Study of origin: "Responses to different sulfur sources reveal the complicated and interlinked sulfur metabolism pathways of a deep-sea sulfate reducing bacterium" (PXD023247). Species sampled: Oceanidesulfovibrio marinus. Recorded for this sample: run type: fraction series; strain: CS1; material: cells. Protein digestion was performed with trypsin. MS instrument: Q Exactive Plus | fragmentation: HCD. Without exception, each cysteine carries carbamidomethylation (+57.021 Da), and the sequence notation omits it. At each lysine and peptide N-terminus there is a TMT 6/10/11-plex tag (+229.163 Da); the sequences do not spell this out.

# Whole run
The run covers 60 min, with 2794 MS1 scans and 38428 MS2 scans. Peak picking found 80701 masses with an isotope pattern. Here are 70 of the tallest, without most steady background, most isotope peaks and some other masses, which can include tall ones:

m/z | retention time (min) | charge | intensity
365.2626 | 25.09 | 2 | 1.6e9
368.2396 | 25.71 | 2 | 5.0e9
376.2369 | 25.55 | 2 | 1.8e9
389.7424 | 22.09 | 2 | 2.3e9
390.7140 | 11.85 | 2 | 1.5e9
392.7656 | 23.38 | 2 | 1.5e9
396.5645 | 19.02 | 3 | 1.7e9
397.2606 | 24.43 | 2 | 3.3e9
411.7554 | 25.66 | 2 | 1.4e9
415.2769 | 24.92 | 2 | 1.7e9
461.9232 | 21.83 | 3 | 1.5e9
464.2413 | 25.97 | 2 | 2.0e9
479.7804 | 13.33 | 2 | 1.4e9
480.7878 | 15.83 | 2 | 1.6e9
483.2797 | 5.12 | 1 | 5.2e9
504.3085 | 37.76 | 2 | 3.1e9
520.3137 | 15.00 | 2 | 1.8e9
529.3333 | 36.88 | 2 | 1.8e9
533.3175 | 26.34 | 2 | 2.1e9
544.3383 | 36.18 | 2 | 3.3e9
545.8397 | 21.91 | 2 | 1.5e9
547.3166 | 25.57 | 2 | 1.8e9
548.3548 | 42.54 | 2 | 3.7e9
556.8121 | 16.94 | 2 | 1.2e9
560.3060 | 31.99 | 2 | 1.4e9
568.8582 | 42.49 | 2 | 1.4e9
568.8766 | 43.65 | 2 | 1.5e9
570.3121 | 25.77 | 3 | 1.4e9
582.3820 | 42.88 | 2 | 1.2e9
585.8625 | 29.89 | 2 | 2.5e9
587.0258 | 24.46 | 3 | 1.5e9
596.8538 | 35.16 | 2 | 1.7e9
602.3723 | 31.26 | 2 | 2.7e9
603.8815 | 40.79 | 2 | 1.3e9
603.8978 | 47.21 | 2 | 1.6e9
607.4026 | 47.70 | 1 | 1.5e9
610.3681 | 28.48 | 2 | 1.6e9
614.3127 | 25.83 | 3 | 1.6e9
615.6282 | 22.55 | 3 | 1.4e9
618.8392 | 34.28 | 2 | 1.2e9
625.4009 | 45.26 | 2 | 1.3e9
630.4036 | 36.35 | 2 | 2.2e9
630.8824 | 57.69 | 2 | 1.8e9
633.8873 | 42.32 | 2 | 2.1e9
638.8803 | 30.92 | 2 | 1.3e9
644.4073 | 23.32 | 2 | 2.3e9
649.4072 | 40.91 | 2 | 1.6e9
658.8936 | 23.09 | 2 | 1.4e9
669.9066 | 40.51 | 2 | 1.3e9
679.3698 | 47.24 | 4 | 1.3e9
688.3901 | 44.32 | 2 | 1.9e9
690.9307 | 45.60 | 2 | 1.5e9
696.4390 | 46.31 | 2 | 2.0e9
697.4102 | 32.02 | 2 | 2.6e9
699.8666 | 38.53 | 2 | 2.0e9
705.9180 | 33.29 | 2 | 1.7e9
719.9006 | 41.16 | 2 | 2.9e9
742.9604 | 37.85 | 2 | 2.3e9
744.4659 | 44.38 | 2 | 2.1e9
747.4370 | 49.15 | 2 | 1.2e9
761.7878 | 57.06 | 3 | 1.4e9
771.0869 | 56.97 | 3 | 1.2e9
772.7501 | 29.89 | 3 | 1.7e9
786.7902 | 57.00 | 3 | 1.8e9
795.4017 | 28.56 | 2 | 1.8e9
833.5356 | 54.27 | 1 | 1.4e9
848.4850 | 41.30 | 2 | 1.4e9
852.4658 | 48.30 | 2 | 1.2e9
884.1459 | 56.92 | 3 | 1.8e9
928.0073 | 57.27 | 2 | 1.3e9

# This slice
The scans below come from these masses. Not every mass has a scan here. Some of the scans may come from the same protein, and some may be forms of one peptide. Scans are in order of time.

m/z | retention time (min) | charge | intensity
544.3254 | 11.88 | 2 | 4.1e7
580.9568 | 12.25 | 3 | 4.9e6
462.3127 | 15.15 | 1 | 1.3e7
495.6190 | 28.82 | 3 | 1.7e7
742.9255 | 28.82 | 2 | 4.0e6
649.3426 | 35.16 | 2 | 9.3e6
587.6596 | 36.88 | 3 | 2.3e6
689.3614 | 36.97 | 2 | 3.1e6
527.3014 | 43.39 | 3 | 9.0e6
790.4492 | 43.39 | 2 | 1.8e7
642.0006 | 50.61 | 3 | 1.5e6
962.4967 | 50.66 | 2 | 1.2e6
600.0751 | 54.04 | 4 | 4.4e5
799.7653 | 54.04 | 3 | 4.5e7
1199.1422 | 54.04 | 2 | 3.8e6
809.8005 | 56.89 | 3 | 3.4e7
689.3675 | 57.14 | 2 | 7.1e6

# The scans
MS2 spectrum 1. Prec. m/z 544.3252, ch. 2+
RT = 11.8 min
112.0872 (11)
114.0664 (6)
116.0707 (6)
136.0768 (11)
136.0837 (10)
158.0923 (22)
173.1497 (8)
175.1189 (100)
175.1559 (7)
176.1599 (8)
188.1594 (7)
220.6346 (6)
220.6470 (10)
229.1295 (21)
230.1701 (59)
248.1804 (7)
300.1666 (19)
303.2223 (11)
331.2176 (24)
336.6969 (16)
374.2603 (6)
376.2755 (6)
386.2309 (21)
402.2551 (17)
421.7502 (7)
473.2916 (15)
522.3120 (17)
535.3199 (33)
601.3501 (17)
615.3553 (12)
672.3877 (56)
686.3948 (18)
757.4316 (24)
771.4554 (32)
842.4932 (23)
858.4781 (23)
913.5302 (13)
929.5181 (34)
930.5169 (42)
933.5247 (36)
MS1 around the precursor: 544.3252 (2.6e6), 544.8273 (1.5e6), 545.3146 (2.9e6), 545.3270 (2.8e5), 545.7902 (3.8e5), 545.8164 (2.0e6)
Plausible peptides:
1) TAAAGAVAAR | near certain
Annotation: 175.1189 -> y1+; 230.1701 -> intact tag; 672.3877 -> b6+; 535.3199 -> prec-H2O++; 771.4554 -> b7+; 331.2176 -> b1+; 757.4316 -> y9+; 842.4932 -> b8+; 158.0923 -> y1-NH3+; 229.1295 -> y2-NH3+; 300.1666 -> y3-NH3+; 686.3948 -> y8+; 402.2551 -> b2+; 601.3501 -> b5+; 473.2916 -> b3+; 913.5302 -> b9+; 615.3553 -> y7+; 303.2223 -> a1+; 112.0872 -> Imm-R-NH3; 374.2603 -> a2+

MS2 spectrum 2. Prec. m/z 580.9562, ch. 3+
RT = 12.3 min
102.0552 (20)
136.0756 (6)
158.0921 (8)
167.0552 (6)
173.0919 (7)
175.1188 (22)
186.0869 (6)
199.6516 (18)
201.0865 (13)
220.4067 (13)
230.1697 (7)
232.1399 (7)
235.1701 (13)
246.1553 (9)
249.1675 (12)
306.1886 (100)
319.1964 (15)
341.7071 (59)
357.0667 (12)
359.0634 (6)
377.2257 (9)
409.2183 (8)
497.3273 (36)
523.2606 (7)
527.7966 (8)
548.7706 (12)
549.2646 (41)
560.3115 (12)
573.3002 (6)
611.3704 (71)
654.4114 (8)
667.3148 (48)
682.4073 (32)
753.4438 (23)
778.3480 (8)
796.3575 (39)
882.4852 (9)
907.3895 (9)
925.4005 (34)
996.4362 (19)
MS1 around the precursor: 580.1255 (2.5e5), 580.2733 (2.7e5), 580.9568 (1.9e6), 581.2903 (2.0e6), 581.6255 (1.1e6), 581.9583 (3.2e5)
Plausible peptides: unassigned

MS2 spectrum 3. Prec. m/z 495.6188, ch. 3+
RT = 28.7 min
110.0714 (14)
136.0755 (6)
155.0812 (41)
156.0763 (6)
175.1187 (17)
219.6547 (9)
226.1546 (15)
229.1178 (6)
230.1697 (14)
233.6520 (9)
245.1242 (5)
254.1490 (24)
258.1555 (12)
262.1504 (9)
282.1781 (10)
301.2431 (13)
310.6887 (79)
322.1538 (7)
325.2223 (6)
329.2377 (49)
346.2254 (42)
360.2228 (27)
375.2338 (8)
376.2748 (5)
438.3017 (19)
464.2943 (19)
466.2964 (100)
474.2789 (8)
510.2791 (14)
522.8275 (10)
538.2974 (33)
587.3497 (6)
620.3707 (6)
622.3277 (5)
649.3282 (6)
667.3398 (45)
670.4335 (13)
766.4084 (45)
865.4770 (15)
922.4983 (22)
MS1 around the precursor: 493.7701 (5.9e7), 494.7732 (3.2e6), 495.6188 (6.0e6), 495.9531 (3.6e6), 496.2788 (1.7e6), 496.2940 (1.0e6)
Plausible peptides:
1) VHPGVVEYLSR | near certain
Annotation: 466.2964 -> b2+; 310.6887 -> b4++; 329.2377 -> b1+; 667.3398 -> y5+; 766.4084 -> y6+; 155.0812 -> int PG; 538.2974 -> y4+; 360.2228 -> b5++; 254.1490 -> int PGV; 922.4983 -> y8+; 438.3017 -> a2+; 175.1187 -> y1+; 865.4770 -> y7+; 510.2791 -> y9++; 110.0714 -> Imm-H; 230.1697 -> intact tag; 301.2431 -> a1+; 282.1781 -> b3++; 233.6520 -> b2++; 262.1504 -> y2+; 375.2338 -> y3+; 474.2789 -> b7++; 136.0755 -> Imm-Y; 229.1178 -> int VE; 620.3707 -> b4+; 649.3282 -> y5-H2O+; 245.1242 -> y2-NH3+

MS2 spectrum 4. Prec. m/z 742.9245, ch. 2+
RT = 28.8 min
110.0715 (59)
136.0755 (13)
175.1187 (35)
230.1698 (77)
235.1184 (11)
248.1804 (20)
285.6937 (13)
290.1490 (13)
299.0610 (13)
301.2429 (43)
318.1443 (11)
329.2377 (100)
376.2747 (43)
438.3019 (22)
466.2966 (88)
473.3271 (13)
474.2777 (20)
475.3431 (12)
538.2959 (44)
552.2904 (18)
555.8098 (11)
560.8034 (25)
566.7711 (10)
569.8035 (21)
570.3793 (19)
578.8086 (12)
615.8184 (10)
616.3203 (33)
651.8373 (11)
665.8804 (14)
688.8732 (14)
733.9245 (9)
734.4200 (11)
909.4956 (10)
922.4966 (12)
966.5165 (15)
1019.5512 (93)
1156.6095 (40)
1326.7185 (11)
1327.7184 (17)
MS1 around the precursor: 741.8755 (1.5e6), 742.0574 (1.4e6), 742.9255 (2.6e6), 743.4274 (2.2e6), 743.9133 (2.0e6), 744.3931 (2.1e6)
Same neutral mass as scan 3, at another charge and at about the same time. Recurring here: that scan's b1+, b2+, b7++, y1+, y4+ and y8+.
Plausible peptides:
1) VHPGVVEYLSR | near certain
Annotation: 329.2377 -> b1+; 1019.5512 -> y9+; 466.2966 -> b2+; 230.1698 -> intact tag; 110.0715 -> Imm-H; 538.2959 -> y4+; 301.2429 -> a1+; 1156.6095 -> y10+; 175.1187 -> y1+; 438.3019 -> a2+; 569.8035 -> y10-H2O++; 474.2777 -> b7++; 136.0755 -> Imm-Y; 922.4966 -> y8+; 578.8086 -> y10++; 555.8098 -> b8++; 235.1184 -> int HP; 734.4200 -> prec-H2O++ M+1; 733.9245 -> prec-H2O++

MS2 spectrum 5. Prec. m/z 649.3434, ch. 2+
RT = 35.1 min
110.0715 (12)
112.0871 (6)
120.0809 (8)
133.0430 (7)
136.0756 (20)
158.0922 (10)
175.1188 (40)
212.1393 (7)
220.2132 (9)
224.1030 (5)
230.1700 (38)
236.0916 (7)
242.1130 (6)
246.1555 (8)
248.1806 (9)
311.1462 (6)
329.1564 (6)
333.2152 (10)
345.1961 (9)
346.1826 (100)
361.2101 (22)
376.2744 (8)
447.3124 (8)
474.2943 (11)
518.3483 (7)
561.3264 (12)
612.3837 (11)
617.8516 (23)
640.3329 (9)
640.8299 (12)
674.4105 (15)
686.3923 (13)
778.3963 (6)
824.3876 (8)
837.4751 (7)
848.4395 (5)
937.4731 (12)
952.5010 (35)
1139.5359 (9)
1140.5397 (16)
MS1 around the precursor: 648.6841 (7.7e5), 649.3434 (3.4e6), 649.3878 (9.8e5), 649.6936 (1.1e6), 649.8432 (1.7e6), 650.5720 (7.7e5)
Plausible peptides:
1) MLSLYDGNR | near certain
Annotation: 346.1826 -> y3+; 175.1188 -> y1+; 230.1700 -> intact tag; 952.5010 -> b6+; 361.2101 -> b1+; 136.0756 -> Imm-Y; 674.4105 -> b4+; 640.8299 -> prec-NH3++; 561.3264 -> b3+; 937.4731 -> y8+; 474.2943 -> b2+; 158.0922 -> y1-NH3+; 333.2152 -> a1+; 640.3329 -> prec-H2O++; 824.3876 -> y7+; 837.4751 -> b5+; 329.1564 -> y3-NH3+; 112.0871 -> Imm-R-NH3

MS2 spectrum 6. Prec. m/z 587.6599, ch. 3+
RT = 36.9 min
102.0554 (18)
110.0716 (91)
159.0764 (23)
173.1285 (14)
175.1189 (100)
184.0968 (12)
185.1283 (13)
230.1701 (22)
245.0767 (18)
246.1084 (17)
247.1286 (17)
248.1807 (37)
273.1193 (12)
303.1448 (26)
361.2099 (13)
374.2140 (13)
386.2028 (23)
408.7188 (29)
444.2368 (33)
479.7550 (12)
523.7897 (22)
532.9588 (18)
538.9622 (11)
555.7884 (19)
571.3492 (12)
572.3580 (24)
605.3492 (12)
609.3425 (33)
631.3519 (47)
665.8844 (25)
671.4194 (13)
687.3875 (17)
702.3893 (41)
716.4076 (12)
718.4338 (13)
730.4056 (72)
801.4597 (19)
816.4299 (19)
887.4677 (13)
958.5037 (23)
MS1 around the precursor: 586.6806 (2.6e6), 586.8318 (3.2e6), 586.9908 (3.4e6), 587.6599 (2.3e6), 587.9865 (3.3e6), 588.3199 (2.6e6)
Plausible peptides:
1) GSVVDEAAVAGSLAAGR picked at isotope +2 | near certain
Annotation: 175.1189 -> y1+; 631.3519 -> y7+; 702.3893 -> y8+; 572.3580 -> b4+; 958.5037 -> b8+; 230.1701 -> intact tag; 816.4299 -> b6+; 801.4597 -> y9+; 102.0554 -> Imm-E; 687.3875 -> b5+; 374.2140 -> y4+; 887.4677 -> b7+

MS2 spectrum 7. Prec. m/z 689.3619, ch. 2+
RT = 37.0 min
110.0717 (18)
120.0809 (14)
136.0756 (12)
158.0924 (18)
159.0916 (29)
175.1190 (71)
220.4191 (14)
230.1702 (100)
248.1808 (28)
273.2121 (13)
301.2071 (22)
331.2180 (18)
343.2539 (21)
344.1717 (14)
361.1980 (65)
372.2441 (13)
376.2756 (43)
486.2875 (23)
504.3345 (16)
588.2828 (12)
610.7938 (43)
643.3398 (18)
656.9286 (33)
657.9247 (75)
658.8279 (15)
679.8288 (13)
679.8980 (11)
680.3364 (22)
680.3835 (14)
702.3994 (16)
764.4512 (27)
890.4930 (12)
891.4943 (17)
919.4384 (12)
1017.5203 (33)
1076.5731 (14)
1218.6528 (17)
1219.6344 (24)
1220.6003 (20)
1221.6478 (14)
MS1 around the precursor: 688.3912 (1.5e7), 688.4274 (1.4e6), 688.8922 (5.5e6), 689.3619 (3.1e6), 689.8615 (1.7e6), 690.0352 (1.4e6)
Plausible peptides:
1) TLSGNWEWR | near certain
Annotation: 230.1702 -> intact tag; 175.1190 -> y1+; 361.1980 -> y2+; 1017.5203 -> b7+; 159.0916 -> Imm-W; 158.0924 -> y1-NH3+; 331.2180 -> b1+; 702.3994 -> b5+; 344.1717 -> y2-NH3+

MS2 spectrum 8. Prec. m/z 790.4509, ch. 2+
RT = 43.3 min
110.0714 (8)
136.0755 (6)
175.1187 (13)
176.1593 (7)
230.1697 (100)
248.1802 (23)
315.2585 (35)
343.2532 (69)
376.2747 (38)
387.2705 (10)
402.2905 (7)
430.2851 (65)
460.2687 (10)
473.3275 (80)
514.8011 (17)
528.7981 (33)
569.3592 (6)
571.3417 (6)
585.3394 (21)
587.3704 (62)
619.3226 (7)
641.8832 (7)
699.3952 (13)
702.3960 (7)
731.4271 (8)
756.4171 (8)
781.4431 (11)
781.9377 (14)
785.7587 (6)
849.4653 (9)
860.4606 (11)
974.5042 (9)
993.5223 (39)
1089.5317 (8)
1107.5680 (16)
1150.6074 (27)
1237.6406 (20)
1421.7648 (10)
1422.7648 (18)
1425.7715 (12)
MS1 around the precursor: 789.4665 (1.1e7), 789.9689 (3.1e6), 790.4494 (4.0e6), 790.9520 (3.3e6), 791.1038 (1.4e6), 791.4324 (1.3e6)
Plausible peptides:
1) ISPGFFDNPK | near certain
Annotation: 230.1697 -> intact tag; 473.3275 -> y2+; 343.2532 -> b1+; 430.2851 -> b2+; 587.3704 -> y3+; 993.5223 -> b7+; 376.2747 -> y1+; 315.2585 -> a1+; 1150.6074 -> y8+; 1237.6406 -> y9+; 1107.5680 -> b8+; 781.9377 -> prec-NH3++; 781.4431 -> prec-H2O++; 849.4653 -> y5+; 731.4271 -> b5+; 702.3960 -> y4+; 619.3226 -> y9++; 402.2905 -> a2+; 569.3592 -> y3-H2O+

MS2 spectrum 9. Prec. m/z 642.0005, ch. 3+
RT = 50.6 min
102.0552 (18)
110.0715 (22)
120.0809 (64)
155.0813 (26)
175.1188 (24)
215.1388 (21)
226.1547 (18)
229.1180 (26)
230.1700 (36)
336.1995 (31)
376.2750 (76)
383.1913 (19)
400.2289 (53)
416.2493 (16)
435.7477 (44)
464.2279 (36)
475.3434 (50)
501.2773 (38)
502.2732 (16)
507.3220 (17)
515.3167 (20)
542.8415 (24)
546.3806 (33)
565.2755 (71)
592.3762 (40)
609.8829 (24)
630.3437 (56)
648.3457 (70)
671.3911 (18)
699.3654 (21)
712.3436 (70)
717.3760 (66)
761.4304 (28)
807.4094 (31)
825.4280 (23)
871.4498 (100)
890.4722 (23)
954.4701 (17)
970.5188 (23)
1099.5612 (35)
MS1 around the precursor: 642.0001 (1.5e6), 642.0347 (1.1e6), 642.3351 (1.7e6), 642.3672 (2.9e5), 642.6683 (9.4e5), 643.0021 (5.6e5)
Plausible peptides:
1) WVDSPGVELFTAM[Oxidation]AR | near certain
Annotation: 871.4498 -> b6+; 565.2755 -> y5+; 648.3457 -> y6-CH4SO+; 712.3436 -> y6+; 717.3760 -> b4+; 120.0809 -> Imm-F; 630.3437 -> b3+; 400.2289 -> y4-CH4SO+; 501.2773 -> y5-CH4SO+; 230.1700 -> intact tag; 464.2279 -> y4+; 1099.5612 -> b8+; 807.4094 -> y7-H2O+; 761.4304 -> y7-CH4SO+; 155.0813 -> int PG; 229.1180 -> int VE; 175.1188 -> y1+; 970.5188 -> b7+; 890.4722 -> y8-CH4SO+; 825.4280 -> y7+; 699.3654 -> b4-H2O+; 515.3167 -> b2+; 383.1913 -> int PGVE; 102.0552 -> Imm-E; 954.4701 -> y8+; 416.2493 -> b1+

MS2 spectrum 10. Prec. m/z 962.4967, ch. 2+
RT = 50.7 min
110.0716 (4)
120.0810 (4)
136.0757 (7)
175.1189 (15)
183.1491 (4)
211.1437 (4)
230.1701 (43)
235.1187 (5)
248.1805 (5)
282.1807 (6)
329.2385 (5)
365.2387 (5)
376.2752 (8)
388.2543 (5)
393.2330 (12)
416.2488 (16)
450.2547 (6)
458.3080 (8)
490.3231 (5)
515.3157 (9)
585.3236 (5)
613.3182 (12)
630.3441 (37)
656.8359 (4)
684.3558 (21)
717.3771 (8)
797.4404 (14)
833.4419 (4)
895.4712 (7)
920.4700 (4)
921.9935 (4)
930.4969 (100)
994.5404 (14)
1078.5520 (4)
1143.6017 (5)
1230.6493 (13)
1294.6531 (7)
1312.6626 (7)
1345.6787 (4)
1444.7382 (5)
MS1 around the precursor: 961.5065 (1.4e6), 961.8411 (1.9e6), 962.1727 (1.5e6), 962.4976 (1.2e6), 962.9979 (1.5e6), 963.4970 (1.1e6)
The same neutral mass as scan 9, in a different charge state and at about the same time. Shared peaks include that scan's b1+, b2+, b3+, b4+ and y1+.
Plausible peptides:
1) WVDSPGVELFTAM[Oxidation]AR | very likely
Annotation: 930.4969 -> prec-CH4SO++; 230.1701 -> intact tag; 630.3441 -> b3+; 416.2488 -> b1+; 175.1189 -> y1+; 1230.6493 -> y12-CH4SO+; 515.3157 -> b2+; 717.3771 -> b4+; 1294.6531 -> y12+; 388.2543 -> a1+; 1444.7382 -> y14-CH4SO+; 120.0810 -> Imm-F; 1345.6787 -> y13-CH4SO+

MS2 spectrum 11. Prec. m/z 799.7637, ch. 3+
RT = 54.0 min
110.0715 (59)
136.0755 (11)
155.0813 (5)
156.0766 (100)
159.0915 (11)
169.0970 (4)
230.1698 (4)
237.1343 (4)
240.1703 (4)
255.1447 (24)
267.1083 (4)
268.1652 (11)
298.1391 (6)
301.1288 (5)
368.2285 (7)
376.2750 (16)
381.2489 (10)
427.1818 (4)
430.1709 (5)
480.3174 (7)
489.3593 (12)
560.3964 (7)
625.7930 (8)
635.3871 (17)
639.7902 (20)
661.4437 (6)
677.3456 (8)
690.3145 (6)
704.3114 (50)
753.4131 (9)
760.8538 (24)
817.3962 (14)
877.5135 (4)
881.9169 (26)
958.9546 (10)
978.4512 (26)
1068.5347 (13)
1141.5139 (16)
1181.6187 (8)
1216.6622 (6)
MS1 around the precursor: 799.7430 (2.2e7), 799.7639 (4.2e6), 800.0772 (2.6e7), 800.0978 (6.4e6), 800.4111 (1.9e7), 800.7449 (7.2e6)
Plausible peptides:
1) GFVGYWEIPAEEETAIK | very likely
Annotation: 376.2750 -> y1+; 1068.5347 -> b7+; 489.3593 -> y2+; 136.0755 -> Imm-Y; 159.0915 -> Imm-W; 753.4131 -> b5+; 1181.6187 -> b8+; 560.3964 -> y3+; 1216.6622 -> y9+; 661.4437 -> y4+; 230.1698 -> intact tag

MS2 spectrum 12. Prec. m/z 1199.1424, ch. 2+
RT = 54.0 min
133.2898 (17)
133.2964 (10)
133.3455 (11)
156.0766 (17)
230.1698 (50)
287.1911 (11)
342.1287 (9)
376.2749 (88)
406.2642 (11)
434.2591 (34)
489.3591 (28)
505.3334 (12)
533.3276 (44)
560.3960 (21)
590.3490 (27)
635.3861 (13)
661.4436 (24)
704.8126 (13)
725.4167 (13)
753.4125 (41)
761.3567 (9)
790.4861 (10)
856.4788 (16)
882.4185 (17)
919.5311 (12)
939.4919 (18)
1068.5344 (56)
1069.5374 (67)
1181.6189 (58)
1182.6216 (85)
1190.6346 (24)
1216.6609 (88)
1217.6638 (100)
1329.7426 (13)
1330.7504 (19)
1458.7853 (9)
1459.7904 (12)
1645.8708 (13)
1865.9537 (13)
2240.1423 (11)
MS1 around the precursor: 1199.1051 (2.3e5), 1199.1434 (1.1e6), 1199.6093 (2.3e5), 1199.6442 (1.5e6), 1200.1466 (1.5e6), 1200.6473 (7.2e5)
Same neutral mass as scan 11, at another charge and at about the same time. Recurring here: scan 11's b5+, b7+, b8+, y1+, y2+, y3+, y4+ and y9+.
Plausible peptides:
1) GFVGYWEIPAEEETAIK | near certain
Annotation: 1217.6638 -> y9+ M+1; 376.2749 -> y1+; 1216.6609 -> y9+; 1182.6216 -> b8+ M+1; 1069.5374 -> b7+ M+1; 1181.6189 -> b8+; 1068.5344 -> b7+; 230.1698 -> intact tag; 533.3276 -> b3+; 753.4125 -> b5+; 434.2591 -> b2+; 489.3591 -> y2+; 590.3490 -> b4+; 1190.6346 -> prec-NH3++; 661.4436 -> y4+; 560.3960 -> y3+; 1330.7504 -> y10+ M+1; 939.4919 -> b6+; 725.4167 -> a5+; 1329.7426 -> y10+; 1459.7904 -> y11+ M+1; 919.5311 -> y6+; 505.3334 -> a3+; 406.2642 -> a2+; 287.1911 -> b1+; 790.4861 -> y5+; 1458.7853 -> y11+

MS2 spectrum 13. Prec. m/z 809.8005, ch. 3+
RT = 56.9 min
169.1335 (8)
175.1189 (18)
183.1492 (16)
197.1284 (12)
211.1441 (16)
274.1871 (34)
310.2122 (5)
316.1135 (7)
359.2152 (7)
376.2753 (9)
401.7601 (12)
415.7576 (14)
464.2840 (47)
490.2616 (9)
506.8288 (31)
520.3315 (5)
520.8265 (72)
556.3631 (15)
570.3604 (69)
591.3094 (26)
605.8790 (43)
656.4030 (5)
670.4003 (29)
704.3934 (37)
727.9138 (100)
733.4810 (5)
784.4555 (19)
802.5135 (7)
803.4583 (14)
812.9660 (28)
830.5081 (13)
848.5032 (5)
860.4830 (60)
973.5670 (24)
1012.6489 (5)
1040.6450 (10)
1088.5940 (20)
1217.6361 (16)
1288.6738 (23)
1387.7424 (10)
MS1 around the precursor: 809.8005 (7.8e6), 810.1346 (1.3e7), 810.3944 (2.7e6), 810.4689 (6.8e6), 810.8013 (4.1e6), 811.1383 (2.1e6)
Plausible peptides:
1) RFPSLPIVAEDLGVITSEVR | near certain
Annotation: 727.9138 -> b11++; 520.8265 -> b7++; 570.3604 -> b8++; 860.4830 -> y8+; 464.2840 -> b6++; 605.8790 -> b9++; 704.3934 -> y6+; 274.1871 -> y2+; 670.4003 -> b10++; 812.9660 -> b13++; 591.3094 -> y5+; 973.5670 -> y9+; 1288.6738 -> y12+; 1088.5940 -> y10+; 784.4555 -> b12++; 175.1189 -> y1+; 183.1492 -> int LP-CO; 211.1441 -> int LP; 1217.6361 -> y11+; 803.4583 -> y7+; 415.7576 -> b5++; 830.5081 -> b5+; 1040.6450 -> b7+; 1387.7424 -> y13+; 490.2616 -> y4+; 802.5135 -> a5+; 316.1135 -> int AED; 359.2152 -> b4++; 310.2122 -> int PIV; 1012.6489 -> a7+

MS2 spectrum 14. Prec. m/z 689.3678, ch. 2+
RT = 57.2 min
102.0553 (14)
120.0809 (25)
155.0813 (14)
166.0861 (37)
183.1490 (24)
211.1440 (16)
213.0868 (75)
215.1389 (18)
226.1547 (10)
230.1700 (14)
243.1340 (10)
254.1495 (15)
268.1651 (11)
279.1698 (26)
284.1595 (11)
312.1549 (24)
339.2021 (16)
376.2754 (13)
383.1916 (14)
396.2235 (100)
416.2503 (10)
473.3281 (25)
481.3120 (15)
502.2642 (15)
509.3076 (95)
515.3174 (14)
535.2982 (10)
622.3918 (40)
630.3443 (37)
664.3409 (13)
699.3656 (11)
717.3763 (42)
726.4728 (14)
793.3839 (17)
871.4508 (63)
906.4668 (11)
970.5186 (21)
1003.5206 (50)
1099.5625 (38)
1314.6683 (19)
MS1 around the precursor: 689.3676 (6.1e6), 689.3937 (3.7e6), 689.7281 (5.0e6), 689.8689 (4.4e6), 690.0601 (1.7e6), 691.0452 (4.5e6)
Compared with scan 10, the neutral mass is about 546.26 Da lighter. Shared peaks include scan 10's b1+, b2+, b3+ and b4+.
Plausible peptides:
1) WVDSPGVELF | near certain
Annotation: 871.4508 -> b6+; 717.3763 -> b4+; 1099.5625 -> b8+; 630.3443 -> b3+; 166.0861 -> y1+; 279.1698 -> y2+; 120.0809 -> Imm-F; 970.5186 -> b7+; 254.1495 -> int PGV; 230.1700 -> intact tag; 383.1916 -> int PGVE; 102.0553 -> Imm-E; 515.3174 -> b2+; 699.3656 -> b4-H2O+; 416.2503 -> b1+

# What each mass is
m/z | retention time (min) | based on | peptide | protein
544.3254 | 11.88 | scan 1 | TAAAGAVAAR | eutC
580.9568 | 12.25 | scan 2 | not assigned | -
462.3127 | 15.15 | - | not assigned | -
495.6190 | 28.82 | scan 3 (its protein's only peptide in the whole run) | VHPGVVEYLSR | Hydroxyacid dehydrogenase (A0ABX6NI82) (rests on one peptide)
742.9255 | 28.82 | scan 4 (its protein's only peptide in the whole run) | VHPGVVEYLSR | Hydroxyacid dehydrogenase (A0ABX6NI82) (rests on one peptide)
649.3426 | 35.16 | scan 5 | MLSLYDGNR | Sigma-54-dependent Fis family transcriptional regulator (A0A6P1Z9N8)
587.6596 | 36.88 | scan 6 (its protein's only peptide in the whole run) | GSVVDEAAVAGSLAAGR picked at isotope +2 | Hydroxyacid dehydrogenase (A0ABX6NI82) (rests on one peptide)
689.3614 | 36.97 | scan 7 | TLSGNWEWR | malQ
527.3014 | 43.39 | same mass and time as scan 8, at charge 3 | ISPGFFDNPK | eutC
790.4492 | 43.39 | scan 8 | ISPGFFDNPK | eutC
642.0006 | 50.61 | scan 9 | WVDSPGVELFTAM[Oxidation]AR | malQ
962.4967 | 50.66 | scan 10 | WVDSPGVELFTAM[Oxidation]AR | malQ
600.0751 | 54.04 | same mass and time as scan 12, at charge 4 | GFVGYWEIPAEEETAIK | malQ
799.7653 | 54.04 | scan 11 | GFVGYWEIPAEEETAIK | malQ
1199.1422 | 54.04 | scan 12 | GFVGYWEIPAEEETAIK | malQ
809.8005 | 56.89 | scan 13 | RFPSLPIVAEDLGVITSEVR | malQ
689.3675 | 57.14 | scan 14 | WVDSPGVELF | malQ

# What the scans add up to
- Scans 1 and 8: 2 peptides of Ectoine utilization protein EutC (eutC, A0ABX6NH62). These scans cover residues 72-81 and 116-125 of its 330 residues.
- Scans 3, 4 and 6: 2 peptides of Hydroxyacid dehydrogenase (E8L03_15975, A0ABX6NI82). These scans cover residues 12-22 and 240-256 of its 333 residues.
- Scans 7, 9, 10, 11, 12, 13 and 14: 5 peptides of 4-alpha-glucanotransferase (malQ, A0A6P1ZKN4). These scans cover residues 300-316, 319-353 and 465-473 of its 498 residues.